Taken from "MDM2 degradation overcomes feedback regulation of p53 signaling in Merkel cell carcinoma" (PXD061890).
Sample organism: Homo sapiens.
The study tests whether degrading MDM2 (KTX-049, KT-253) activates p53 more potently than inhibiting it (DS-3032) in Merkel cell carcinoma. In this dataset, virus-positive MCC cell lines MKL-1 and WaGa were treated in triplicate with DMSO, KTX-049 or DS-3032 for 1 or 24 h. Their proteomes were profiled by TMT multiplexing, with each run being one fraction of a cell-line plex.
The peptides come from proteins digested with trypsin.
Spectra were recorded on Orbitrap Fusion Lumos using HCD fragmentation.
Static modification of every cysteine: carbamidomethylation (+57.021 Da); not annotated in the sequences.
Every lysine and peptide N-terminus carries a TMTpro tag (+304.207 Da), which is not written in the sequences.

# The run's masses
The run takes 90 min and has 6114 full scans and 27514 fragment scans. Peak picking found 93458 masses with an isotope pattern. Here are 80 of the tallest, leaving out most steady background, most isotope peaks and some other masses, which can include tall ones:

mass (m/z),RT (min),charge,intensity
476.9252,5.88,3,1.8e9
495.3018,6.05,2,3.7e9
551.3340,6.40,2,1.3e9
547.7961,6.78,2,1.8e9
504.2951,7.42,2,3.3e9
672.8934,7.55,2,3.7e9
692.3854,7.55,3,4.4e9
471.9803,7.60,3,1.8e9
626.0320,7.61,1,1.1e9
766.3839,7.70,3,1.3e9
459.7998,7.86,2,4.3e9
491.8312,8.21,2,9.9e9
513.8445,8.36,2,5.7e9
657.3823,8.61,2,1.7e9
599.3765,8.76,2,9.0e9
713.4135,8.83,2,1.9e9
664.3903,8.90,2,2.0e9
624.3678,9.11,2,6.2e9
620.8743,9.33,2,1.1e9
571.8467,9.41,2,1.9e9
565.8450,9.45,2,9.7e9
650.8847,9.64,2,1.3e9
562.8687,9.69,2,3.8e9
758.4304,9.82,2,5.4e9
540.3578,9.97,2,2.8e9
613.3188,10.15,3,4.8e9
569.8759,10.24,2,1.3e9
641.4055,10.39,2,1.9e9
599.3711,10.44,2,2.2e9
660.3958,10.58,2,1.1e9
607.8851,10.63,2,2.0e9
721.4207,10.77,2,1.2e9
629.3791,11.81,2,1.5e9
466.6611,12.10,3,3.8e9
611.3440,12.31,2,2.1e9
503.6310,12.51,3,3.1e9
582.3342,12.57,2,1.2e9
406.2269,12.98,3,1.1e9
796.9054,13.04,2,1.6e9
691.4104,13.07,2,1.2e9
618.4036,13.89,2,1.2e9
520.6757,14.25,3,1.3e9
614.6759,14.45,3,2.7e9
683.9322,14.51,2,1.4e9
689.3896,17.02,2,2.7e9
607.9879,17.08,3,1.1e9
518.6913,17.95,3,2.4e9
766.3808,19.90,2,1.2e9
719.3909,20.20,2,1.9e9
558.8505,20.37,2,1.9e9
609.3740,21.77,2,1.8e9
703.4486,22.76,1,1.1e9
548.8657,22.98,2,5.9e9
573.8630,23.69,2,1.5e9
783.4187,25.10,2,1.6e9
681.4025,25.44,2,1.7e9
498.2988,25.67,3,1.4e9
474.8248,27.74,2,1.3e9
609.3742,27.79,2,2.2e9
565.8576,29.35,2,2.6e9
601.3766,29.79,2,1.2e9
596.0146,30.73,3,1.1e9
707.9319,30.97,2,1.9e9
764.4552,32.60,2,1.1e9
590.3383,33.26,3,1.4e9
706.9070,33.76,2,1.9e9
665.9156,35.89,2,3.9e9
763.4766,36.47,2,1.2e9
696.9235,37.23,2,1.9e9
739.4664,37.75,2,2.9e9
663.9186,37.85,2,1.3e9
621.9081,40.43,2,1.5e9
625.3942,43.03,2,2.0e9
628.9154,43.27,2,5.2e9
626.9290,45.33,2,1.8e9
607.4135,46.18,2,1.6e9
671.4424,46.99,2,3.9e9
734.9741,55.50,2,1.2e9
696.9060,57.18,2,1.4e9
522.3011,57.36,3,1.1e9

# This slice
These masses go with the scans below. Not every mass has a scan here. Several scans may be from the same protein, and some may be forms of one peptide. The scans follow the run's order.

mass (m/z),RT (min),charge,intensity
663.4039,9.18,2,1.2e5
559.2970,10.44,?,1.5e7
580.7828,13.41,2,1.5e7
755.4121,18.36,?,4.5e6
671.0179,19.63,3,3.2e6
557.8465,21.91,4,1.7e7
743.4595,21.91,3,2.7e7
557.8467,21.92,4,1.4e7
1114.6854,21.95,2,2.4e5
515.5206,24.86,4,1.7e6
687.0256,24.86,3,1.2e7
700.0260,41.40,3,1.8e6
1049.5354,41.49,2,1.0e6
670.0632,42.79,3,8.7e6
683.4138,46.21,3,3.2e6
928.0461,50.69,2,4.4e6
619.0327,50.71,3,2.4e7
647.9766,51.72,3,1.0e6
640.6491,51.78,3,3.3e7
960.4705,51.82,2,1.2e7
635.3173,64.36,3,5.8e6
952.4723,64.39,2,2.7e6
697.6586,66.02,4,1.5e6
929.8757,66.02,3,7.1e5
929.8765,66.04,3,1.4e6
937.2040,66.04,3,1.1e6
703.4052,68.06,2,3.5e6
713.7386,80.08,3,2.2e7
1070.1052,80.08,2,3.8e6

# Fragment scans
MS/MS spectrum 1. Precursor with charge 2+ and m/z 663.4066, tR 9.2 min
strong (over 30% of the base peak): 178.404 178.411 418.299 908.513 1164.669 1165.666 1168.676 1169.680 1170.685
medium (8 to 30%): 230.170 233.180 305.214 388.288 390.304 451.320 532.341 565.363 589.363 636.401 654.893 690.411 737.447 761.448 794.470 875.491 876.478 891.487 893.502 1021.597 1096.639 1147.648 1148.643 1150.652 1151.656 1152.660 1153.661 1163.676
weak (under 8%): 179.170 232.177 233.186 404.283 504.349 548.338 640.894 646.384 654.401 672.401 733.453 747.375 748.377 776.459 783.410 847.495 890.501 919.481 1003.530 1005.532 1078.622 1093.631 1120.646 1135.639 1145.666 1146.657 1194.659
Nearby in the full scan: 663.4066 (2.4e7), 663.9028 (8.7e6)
Match: INGTANK (confident, 99%)
Marked peaks: whole tag at 305.21; a1 at 390.30; b1 at 418.30; y1 at 451.32; a2 at 504.35; b2 at 532.34; y2-NH3 at 548.34; y2 at 565.36; b3 at 589.36; y3 at 636.40; precursor-H2O^2 at 654.40; precursor-NH3^2 at 654.89; b4-H2O at 672.40; b4 at 690.41; a5 at 733.45; y4 at 737.45; b5 at 761.45; y5-H2O at 776.46; y5 at 794.47; a6 at 847.50; b6 at 875.49; y6-H2O at 890.50; y6-NH3 at 891.49; y6 at 908.51

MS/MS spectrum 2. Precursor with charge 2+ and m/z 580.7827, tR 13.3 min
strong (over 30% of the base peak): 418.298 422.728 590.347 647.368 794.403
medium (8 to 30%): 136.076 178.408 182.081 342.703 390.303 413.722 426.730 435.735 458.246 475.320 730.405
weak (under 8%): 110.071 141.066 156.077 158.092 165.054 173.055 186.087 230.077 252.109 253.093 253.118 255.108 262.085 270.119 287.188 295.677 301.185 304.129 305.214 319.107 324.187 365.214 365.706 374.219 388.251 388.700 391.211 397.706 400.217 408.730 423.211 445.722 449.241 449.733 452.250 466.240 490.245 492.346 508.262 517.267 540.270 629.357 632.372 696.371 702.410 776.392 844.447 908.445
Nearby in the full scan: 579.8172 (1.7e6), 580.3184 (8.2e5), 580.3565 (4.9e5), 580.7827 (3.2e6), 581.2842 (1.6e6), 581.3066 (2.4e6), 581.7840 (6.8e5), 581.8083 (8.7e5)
Match: IGDGM(ox)NAY (confident, 99%)
Marked peaks: imm(Y) at 136.08; NA-CO internal at 158.09; GD internal at 173.06; y1 at 182.08; NA internal at 186.09; GDG internal at 230.08; y2 at 253.12; M(ox)N internal at 262.09; whole tag at 305.21; GM(ox)N internal at 319.11; a1 at 390.30; b1 at 418.30; b2 at 475.32; b3 at 590.35; b4-H2O at 629.36; b4 at 647.37; b5-CH4SO at 730.41; b5-H2O at 776.39; b5 at 794.40; b6-CH4SO at 844.45; b6 at 908.45

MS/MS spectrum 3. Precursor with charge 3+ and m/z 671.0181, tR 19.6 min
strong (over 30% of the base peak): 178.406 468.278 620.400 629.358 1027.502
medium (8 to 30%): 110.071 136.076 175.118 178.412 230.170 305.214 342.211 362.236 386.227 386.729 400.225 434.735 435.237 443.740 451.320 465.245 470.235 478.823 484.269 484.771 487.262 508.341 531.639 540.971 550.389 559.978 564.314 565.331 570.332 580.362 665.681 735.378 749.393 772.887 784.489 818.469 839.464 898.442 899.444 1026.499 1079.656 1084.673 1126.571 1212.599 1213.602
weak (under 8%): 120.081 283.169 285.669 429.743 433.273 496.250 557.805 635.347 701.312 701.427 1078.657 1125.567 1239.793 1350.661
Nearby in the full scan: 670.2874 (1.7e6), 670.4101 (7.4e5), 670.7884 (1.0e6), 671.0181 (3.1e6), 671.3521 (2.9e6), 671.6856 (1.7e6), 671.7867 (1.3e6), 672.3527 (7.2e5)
Match: YPPHSVQYTFPNTR (confident, 99%)
Marked peaks: imm(H) at 110.07; imm(F) at 120.08; imm(Y) at 136.08; y1 at 175.12; whole tag at 305.21; b4^2 at 400.23; b5-H2O^2 at 434.74; b5^2 at 443.74; b1 at 468.28; y4-NH3 at 470.24; b6-H2O^2 at 484.27; y4 at 487.26; b2 at 565.33; y6 at 735.38; y7 at 898.44; y7 13C at 899.44; y8 at 1026.50; y9 at 1125.57; y10 at 1212.60

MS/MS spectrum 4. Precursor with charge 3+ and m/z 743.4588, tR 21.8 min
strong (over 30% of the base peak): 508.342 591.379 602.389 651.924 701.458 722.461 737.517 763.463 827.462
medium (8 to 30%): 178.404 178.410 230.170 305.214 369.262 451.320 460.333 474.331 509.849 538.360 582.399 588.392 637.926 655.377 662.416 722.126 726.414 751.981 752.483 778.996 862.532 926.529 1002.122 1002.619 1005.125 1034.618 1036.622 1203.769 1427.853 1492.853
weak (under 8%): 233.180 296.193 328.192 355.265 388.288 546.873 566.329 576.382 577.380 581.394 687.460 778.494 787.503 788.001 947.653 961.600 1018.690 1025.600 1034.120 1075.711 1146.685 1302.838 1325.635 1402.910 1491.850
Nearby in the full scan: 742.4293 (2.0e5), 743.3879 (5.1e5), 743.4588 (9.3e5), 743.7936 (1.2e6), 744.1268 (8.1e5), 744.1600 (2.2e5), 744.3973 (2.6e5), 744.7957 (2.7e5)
Match: KPIAGQVVTAM(ox)GK (confident, 99%)
Marked peaks: y3-CH4SO^2 at 296.19; whole tag at 305.21; y3^2 at 328.19; b1^2 at 369.26; y1 at 451.32; b3^2 at 474.33; y2 at 508.34; b4^2 at 509.85; b5^2 at 538.36; PIAGQV internal at 566.33; y3-CH4SO at 591.38; b6^2 at 602.39; b7^2 at 651.92; y3 at 655.38; y4-CH4SO at 662.42; b8^2 at 701.46; precursor-CH4SO^3 at 722.13; y4 at 726.41; b1 at 737.52; b9^2 at 751.98; b9^2 13C at 752.48; y5-CH4SO at 763.46; b10-H2O^2 at 778.49; b10-H2O^2 13C at 779.00; b10^2 at 787.50; b10^2 13C at 788.00; y5 at 827.46; y6-CH4SO at 862.53; y6 at 926.53; b3 at 947.65; y7-CH4SO at 961.60; b4 at 1018.69; y7 at 1025.60; b5 at 1075.71; y9-CH4SO at 1146.69; b6 at 1203.77; b7 at 1302.84; y12-CH4SO at 1427.85; y12 at 1491.85; y12 13C at 1492.85

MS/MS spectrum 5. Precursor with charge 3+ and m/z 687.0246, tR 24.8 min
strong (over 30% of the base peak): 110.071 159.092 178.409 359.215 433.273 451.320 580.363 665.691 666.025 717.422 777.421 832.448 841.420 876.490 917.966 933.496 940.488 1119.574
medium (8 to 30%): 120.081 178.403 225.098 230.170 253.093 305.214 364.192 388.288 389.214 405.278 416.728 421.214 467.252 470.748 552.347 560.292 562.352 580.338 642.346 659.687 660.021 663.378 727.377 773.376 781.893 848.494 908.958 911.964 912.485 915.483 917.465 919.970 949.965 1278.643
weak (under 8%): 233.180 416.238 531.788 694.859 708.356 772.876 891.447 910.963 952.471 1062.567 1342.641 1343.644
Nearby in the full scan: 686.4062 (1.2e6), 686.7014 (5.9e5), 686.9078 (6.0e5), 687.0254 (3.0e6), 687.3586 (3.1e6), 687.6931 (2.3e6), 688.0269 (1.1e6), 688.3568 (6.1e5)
Match: QFM(ox)NVWTDHEK (confident, 99%)
Marked peaks: imm(H) at 110.07; imm(F) at 120.08; imm(W) at 159.09; DH-CO internal at 225.10; DH internal at 253.09; whole tag at 305.21; y3^2 at 359.22; a1 at 405.28; y4^2 at 416.73; b1 at 433.27; y1 at 451.32; y5^2 at 467.25; a2 at 552.35; y6^2 at 560.29; y2-H2O at 562.35; b2 at 580.34; y2 at 580.36; b3-CH4SO at 663.38; precursor-CH4SO^3 at 665.69; y3 at 717.42; b3 at 727.38; b4-CH4SO at 777.42; y4 at 832.45; b4 at 841.42; b5-CH4SO at 876.49; y5-H2O at 915.48; y5 at 933.50; b5 at 940.49; b6-CH4SO at 1062.57; y6 at 1119.57; b8-CH4SO at 1278.64; b8 at 1342.64; b8 13C at 1343.64

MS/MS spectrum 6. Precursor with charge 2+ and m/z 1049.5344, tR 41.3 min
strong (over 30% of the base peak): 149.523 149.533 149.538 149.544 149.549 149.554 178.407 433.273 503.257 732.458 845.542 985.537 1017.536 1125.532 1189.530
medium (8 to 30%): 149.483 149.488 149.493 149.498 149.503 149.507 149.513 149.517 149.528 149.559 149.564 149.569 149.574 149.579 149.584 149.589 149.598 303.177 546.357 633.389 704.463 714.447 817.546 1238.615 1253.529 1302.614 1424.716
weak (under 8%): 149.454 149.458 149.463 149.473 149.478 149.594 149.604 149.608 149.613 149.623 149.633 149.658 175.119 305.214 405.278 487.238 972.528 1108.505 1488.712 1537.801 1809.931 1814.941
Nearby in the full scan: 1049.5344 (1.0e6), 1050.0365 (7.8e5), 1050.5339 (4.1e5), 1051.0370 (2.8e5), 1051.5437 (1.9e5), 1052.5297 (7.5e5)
Match: QLSVIPPM(ox)M(ox)FDAEQR (confident, 99%)
Marked peaks: y1 at 175.12; y2 at 303.18; whole tag at 305.21; a1 at 405.28; b1 at 433.27; y4 at 503.26; b2 at 546.36; b3 at 633.39; a4 at 704.46; b4-H2O at 714.45; b4 at 732.46; a5 at 817.55; b5 at 845.54; precursor-CH4SO^2 at 1017.54; y10-CH4SO at 1189.53; y10 at 1253.53; y11-CH4SO at 1302.61; y13-CH4SO at 1488.71

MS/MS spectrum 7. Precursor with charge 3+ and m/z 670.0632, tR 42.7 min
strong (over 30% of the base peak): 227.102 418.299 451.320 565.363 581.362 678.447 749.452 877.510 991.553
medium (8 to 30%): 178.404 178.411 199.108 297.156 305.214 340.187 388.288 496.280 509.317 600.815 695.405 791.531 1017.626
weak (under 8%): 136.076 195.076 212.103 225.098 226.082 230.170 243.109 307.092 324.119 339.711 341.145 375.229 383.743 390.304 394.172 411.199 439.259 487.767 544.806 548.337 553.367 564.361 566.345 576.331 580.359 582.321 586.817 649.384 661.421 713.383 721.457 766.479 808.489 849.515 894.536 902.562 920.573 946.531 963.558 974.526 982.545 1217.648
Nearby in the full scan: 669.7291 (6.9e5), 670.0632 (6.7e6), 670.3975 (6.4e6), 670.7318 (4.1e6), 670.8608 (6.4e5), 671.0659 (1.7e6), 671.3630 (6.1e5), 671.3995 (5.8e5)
Match: IYPAQNPELLNK (confident, 99%)
Marked peaks: imm(Y) at 136.08; PE-CO internal at 199.11; NP internal at 212.10; PE internal at 227.10; QN internal at 243.11; PAQ internal at 297.16; whole tag at 305.21; PEL internal at 340.19; NPE internal at 341.15; a1 at 390.30; PAQN internal at 411.20; b1 at 418.30; y1 at 451.32; y6^2 at 509.32; y2-NH3 at 548.34; a2 at 553.37; y2 at 565.36; b2 at 581.36; y3-NH3 at 661.42; y3 at 678.45; a4 at 721.46; b4 at 749.45; y4 at 791.53; a5 at 849.52; b5 at 877.51; y5-H2O at 902.56; y5 at 920.57; a6 at 963.56; b6-NH3 at 974.53; b6 at 991.55; y6 at 1017.63; b8 at 1217.65

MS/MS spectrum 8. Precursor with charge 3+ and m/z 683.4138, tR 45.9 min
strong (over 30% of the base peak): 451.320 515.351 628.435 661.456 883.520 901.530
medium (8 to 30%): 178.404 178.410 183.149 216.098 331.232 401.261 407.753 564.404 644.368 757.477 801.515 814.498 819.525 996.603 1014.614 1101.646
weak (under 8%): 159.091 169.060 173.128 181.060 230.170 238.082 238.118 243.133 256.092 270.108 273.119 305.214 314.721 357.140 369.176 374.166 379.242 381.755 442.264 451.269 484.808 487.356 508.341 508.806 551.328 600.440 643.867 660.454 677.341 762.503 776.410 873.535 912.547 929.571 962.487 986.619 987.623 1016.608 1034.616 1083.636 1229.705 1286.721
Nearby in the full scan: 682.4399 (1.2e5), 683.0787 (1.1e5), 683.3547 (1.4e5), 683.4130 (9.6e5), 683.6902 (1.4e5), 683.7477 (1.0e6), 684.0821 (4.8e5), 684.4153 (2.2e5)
Match: PIIEGSISQGTPIK (confident, 99%)
Marked peaks: SQ internal at 216.10; IE internal at 243.13; SQG internal at 273.12; whole tag at 305.21; y3^2 at 331.23; SQGT internal at 374.17; y4^2 at 381.76; y5-H2O^2 at 401.26; y1 at 451.32; a2 at 487.36; y7-H2O^2 at 508.81; b2 at 515.35; y2 at 564.40; a3 at 600.44; b3 at 628.44; y3 at 661.46; b4 at 757.48; y4 at 762.50; y5-H2O at 801.52; b5 at 814.50; y5 at 819.53; a6 at 873.54; b6-H2O at 883.52; b6 at 901.53; y6-H2O at 929.57; a7 at 986.62; a7 13C at 987.62; b7-H2O at 996.60; b7 at 1014.61; y7-H2O at 1016.61; y7 at 1034.62; b8-H2O at 1083.64; b8 at 1101.65; b9 at 1229.71; b10 at 1286.72

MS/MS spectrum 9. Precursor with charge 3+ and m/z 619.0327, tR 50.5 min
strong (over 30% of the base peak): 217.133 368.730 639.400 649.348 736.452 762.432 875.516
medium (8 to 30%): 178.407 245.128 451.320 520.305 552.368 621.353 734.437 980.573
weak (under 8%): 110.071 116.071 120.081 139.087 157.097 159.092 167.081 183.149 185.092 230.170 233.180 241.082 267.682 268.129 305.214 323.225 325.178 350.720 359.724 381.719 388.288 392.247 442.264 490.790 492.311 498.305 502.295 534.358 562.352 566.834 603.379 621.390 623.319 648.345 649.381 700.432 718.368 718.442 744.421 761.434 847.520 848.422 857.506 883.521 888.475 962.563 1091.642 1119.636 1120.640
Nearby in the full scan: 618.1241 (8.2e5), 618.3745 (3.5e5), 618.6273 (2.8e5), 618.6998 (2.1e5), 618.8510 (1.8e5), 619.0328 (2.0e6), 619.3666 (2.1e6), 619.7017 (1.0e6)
Match: SQEIIPFPSTK (confident, 99%)
Marked peaks: imm(F) at 120.08; PS-CO internal at 157.10; PS-H2O internal at 167.08; PS internal at 185.09; PF-CO internal at 217.13; PF internal at 245.13; y2-H2O^2 at 267.68; whole tag at 305.21; y4-H2O^2 at 359.72; y4^2 at 368.73; b1 at 392.25; y5^2 at 442.26; y1 at 451.32; y6^2 at 490.79; a2 at 492.31; b2-H2O at 502.30; b2 at 520.31; y2-H2O at 534.36; y2 at 552.37; a3 at 621.35; y3-H2O at 621.39; y3 at 639.40; b3 at 649.35; y4-H2O at 718.44; a4 at 734.44; y4 at 736.45; b4-H2O at 744.42; b4 at 762.43; a5 at 847.52; b5-H2O at 857.51; b5 at 875.52; y5 at 883.52; y6-H2O at 962.56; y6 at 980.57; a7 at 1091.64; b7 at 1119.64; b7 13C at 1120.64

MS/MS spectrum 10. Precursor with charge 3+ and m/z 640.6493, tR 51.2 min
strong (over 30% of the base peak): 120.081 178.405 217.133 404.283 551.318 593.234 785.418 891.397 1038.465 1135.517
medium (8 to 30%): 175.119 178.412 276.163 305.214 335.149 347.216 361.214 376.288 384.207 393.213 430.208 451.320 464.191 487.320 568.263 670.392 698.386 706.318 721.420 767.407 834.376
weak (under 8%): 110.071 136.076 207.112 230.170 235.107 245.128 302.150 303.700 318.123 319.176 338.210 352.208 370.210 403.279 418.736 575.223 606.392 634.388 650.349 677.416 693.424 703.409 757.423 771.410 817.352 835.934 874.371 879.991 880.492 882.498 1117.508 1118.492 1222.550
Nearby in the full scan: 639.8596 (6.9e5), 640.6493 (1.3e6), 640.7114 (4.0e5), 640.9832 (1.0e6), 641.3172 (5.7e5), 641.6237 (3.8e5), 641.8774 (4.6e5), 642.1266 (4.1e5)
Match: VM(ox)FSPFGQIEECR (confident, 99%)
Marked peaks: imm(F) at 120.08; y1 at 175.12; FS-CO internal at 207.11; PF-CO internal at 217.13; FS internal at 235.11; PF internal at 245.13; PFG internal at 302.15; whole tag at 305.21; y2-NH3 at 318.12; y2 at 335.15; a1 at 376.29; b1 at 404.28; PFGQ internal at 430.21; y3 at 464.19; b2-CH4SO at 487.32; b2 at 551.32; y9^2 at 568.26; y4-H2O at 575.22; y4 at 593.23; b3-CH4SO at 634.39; a3 at 670.39; b3 at 698.39; y5 at 706.32; b4-CH4SO at 721.42; a4 at 757.42; b4-H2O at 767.41; b4 at 785.42; y6-NH3 at 817.35; y6 at 834.38; y7-NH3 at 874.37; y7 at 891.40; y8 at 1038.47; y9-H2O at 1117.51; y9-NH3 at 1118.49; y9 at 1135.52; y10 at 1222.55

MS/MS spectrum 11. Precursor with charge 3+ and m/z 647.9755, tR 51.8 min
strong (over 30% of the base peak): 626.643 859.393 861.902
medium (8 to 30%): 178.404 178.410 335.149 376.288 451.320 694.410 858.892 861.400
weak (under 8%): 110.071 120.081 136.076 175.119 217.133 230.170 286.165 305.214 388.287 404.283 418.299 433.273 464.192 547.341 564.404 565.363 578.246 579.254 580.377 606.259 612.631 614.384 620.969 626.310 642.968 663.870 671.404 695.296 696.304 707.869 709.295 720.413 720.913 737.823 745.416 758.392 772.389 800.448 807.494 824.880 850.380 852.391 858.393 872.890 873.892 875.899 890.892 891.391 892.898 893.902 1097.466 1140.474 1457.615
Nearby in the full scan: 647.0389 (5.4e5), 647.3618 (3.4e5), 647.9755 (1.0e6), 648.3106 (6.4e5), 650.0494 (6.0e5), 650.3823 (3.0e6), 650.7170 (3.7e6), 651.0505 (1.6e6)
Match: VM(ox)FSPFGQIEECR plus a sodium ion in place of a proton (+21.982 Da), site not determined (tentative, 40%)
Marked peaks: imm(F) at 120.08; y1 at 175.12; whole tag at 305.21; y2 at 335.15; a1 at 376.29; b1 at 404.28; y3 at 464.19; y9^2 at 579.25; precursor-CH4SO^3 at 626.64; y11^2 at 696.30; y9-NH3 at 1140.47

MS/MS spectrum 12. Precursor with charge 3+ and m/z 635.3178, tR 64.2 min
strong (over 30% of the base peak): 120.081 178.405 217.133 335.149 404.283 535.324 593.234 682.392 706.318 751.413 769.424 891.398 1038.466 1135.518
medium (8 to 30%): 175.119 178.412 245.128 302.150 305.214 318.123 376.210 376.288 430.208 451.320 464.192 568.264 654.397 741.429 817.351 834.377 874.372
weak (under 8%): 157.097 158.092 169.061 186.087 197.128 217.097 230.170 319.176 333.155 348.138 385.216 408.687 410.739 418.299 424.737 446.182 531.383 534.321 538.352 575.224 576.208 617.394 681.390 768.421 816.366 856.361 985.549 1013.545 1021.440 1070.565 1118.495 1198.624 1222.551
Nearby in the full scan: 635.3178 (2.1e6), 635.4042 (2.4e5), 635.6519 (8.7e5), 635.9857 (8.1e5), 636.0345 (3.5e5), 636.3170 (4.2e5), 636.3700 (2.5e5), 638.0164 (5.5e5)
Relative to scan 10, this peptide measures about 15.99 Da lighter. Shared peaks include scan 10's y4, y5, y6, y7, y8, y9, y9^2 and y10. Moved by the same mass: that scan's b2 to 535.32, b3 to 682.39, b4 to 769.42.
Match: VMFSPFGQIEECR (confident, 99%)
Marked peaks: imm(F) at 120.08; y1-NH3 at 158.09; y1 at 175.12; GQ internal at 186.09; PF-CO internal at 217.13; PF internal at 245.13; PFG internal at 302.15; whole tag at 305.21; y2-NH3 at 318.12; FGQ internal at 333.16; y2 at 335.15; a1 at 376.29; b1 at 404.28; y6-H2O^2 at 408.69; PFGQ internal at 430.21; y3-H2O at 446.18; y3 at 464.19; b2 at 535.32; y9^2 at 568.26; y4-H2O at 575.22; y4-NH3 at 576.21; y4 at 593.23; a3 at 654.40; b3 at 682.39; y5 at 706.32; a4 at 741.43; b4-H2O at 751.41; b4 at 769.42; y6-H2O at 816.37; y6-NH3 at 817.35; y6 at 834.38; y7-NH3 at 874.37; y7 at 891.40; a6 at 985.55; b6 at 1013.55; y8-NH3 at 1021.44; y8 at 1038.47; b7 at 1070.57; y9-NH3 at 1118.50; y9 at 1135.52; b8 at 1198.62; y10 at 1222.55

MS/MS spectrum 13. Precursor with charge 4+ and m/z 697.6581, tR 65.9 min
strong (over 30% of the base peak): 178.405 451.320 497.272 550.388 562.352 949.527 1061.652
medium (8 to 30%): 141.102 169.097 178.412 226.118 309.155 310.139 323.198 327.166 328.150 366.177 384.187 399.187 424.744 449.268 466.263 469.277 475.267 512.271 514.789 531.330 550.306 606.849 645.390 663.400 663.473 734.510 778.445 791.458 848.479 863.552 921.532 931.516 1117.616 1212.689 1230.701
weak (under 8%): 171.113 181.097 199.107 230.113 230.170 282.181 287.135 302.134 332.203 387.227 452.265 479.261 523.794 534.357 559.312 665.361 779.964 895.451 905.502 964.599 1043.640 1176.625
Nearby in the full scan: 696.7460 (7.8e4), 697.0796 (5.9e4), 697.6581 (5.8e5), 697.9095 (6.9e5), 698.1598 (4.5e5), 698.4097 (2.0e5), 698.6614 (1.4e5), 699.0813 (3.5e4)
Match: GSITQGTPALPQTGIPTEALVK (confident, 99%)
Marked peaks: PA-CO internal at 141.10; PA internal at 169.10; GI internal at 171.11; TP-H2O internal at 181.10; TP internal at 199.11; PQ internal at 226.12; TQ internal at 230.11; PAL internal at 282.18; TQG internal at 287.14; TEA internal at 302.13; PQT-H2O internal at 309.16; PTE-H2O internal at 310.14; PQT internal at 327.17; PTE internal at 328.15; QGTP internal at 384.19; PTEA internal at 399.19; b2 at 449.27; y1 at 451.32; PQTGI internal at 497.27; PTEAL internal at 512.27; y7^2 at 531.33; a3 at 534.36; y2 at 550.39; b3 at 562.35; b4-H2O at 645.39; b4 at 663.40; y3 at 663.47; y4 at 734.51; b5 at 791.46; b6 at 848.48; y5 at 863.55; a7 at 921.53; b7-H2O at 931.52; b7 at 949.53; y6 at 964.60; y7-H2O at 1043.64; y7 at 1061.65; b9 at 1117.62; b10-H2O at 1212.69; b10 at 1230.70

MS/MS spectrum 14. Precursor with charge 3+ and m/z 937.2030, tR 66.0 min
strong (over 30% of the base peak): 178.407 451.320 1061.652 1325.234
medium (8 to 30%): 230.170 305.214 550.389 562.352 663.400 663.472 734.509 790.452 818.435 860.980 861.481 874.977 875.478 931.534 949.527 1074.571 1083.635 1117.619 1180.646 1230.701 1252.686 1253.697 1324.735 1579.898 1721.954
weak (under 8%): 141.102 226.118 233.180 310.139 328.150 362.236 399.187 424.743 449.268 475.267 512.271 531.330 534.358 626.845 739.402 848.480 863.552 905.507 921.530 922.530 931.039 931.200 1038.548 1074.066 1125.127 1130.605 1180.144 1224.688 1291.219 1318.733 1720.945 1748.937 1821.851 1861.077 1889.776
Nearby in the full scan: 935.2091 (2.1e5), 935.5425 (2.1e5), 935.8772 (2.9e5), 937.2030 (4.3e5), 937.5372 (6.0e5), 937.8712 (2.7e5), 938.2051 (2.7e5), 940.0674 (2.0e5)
Match: unknown

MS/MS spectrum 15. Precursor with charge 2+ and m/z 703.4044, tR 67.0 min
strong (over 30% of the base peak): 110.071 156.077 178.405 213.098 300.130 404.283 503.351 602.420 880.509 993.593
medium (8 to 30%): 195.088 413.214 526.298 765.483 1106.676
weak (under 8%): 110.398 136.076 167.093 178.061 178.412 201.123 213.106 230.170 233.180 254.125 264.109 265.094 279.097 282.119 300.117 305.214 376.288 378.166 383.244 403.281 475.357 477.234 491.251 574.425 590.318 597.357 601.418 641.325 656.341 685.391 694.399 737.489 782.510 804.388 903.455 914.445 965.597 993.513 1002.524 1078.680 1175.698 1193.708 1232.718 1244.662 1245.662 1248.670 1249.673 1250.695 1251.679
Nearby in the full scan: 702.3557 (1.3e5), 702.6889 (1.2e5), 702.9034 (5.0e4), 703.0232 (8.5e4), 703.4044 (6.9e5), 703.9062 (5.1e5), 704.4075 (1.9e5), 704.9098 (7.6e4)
Match: VVVYDLLSGH (confident, 99%)
Marked peaks: imm(H) at 110.07; imm(Y) at 136.08; y1 at 156.08; y2-H2O at 195.09; LS internal at 201.12; y2 at 213.10; YD internal at 279.10; y3-H2O at 282.12; y3 at 300.13; whole tag at 305.21; a1 at 376.29; VYD internal at 378.17; b1 at 404.28; y4 at 413.21; a2 at 475.36; VVYD internal at 477.23; VYDL internal at 491.25; b2 at 503.35; y5 at 526.30; a3 at 574.43; b3 at 602.42; y6 at 641.33; precursor-H2O^2 at 694.40; a4 at 737.49; b4 at 765.48; y7 at 804.39; b5 at 880.51; y8 at 903.46; a6 at 965.60; b6 at 993.59; y9 at 1002.52; a7 at 1078.68; b7 at 1106.68; b8-H2O at 1175.70; b8 at 1193.71; b9-H2O at 1232.72

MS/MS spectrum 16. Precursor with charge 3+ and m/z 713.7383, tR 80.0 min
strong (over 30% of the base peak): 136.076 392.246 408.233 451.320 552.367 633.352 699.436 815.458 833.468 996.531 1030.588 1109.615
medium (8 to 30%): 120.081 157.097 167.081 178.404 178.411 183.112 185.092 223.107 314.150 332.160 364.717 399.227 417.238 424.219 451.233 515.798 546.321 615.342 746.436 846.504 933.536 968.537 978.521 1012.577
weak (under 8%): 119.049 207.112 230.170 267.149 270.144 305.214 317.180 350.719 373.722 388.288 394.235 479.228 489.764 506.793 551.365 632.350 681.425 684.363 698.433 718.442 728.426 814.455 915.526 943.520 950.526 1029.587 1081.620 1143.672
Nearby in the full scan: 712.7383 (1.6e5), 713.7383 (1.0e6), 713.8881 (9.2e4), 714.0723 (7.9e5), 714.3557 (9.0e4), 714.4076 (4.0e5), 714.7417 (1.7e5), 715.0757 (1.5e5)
Match: SPGSISYLPSFFTK (confident, 99%)
Marked peaks: imm(F) at 120.08; imm(Y) at 136.08; PS-CO internal at 157.10; PS-H2O internal at 167.08; PS internal at 185.09; whole tag at 305.21; PSF-H2O internal at 314.15; PSF internal at 332.16; b1 at 392.25; y1 at 451.32; PSFF internal at 479.23; y6-H2O^2 at 506.79; y6^2 at 515.80; b3 at 546.32; y2 at 552.37; b4-H2O at 615.34; b4 at 633.35; y3-H2O at 681.43; y3 at 699.44; a5 at 718.44; b5-H2O at 728.43; b5 at 746.44; b6-H2O at 815.46; b6 at 833.47; y4 at 846.50; y5-H2O at 915.53; y5 at 933.54; a7 at 968.54; b7-H2O at 978.52; b7 at 996.53; y6-H2O at 1012.58; y6 at 1030.59; a8 at 1081.62; b8 at 1109.62; y7 at 1143.67

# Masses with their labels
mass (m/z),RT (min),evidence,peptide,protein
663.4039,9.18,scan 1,INGTANK,a variant or close relative of CELF2
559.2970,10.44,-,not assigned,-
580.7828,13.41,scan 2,IGDGM(ox)NAY,SNX1
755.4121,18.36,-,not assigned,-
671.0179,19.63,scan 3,YPPHSVQYTFPNTR,NCOR1
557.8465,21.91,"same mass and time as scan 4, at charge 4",KPIAGQVVTAM(ox)GK,PXN
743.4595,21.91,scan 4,KPIAGQVVTAM(ox)GK,PXN
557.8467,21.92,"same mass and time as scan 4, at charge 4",KPIAGQVVTAM(ox)GK,PXN
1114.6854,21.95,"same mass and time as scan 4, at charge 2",KPIAGQVVTAM(ox)GK,PXN
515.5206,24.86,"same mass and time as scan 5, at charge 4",QFM(ox)NVWTDHEK,NCOR1
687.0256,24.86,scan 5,QFM(ox)NVWTDHEK,NCOR1
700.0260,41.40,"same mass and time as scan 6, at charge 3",QLSVIPPM(ox)M(ox)FDAEQR,NCOR1
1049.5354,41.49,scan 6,QLSVIPPM(ox)M(ox)FDAEQR,NCOR1
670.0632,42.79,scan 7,IYPAQNPELLNK,NNT
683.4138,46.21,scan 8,PIIEGSISQGTPIK,NCOR1
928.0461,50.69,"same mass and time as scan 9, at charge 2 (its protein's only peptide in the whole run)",SQEIIPFPSTK,TDP2 (rests on one peptide)
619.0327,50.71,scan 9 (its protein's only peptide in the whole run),SQEIIPFPSTK,TDP2 (rests on one peptide)
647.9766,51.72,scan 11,VM(ox)FSPFGQIEECR + a sodium ion in place of a proton (+21.982 Da) (site open) (only a guess),"CELF2, if the peptide is right"
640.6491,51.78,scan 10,VM(ox)FSPFGQIEECR,CELF2
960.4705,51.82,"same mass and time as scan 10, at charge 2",VM(ox)FSPFGQIEECR,CELF2
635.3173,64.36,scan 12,VMFSPFGQIEECR,CELF2
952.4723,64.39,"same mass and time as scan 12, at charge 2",VMFSPFGQIEECR,CELF2
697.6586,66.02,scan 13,GSITQGTPALPQTGIPTEALVK,NCOR1
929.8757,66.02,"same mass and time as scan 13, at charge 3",GSITQGTPALPQTGIPTEALVK,NCOR1
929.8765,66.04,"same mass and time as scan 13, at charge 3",GSITQGTPALPQTGIPTEALVK,NCOR1
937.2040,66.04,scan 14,not assigned,-
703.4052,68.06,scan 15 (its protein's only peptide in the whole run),VVVYDLLSGH,DCAF11 (rests on one peptide)
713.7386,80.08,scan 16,SPGSISYLPSFFTK,NCOR1
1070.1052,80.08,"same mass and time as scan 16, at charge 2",SPGSISYLPSFFTK,NCOR1

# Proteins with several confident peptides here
- Scans 1, 10 and 12: 2 peptides of CUGBP Elav-like family member 2 (CELF2, O95319) or of its close relatives. Scan 11 may belong here too.
- Scans 3, 5, 6, 8, 13 and 16: 6 peptides of Nuclear receptor corepressor 1 (NCOR1, O75376). These scans cover residues 20-33, 399-413, 435-445, 1163-1184, 1376-1389 and 2184-2197 of its 2440 residues.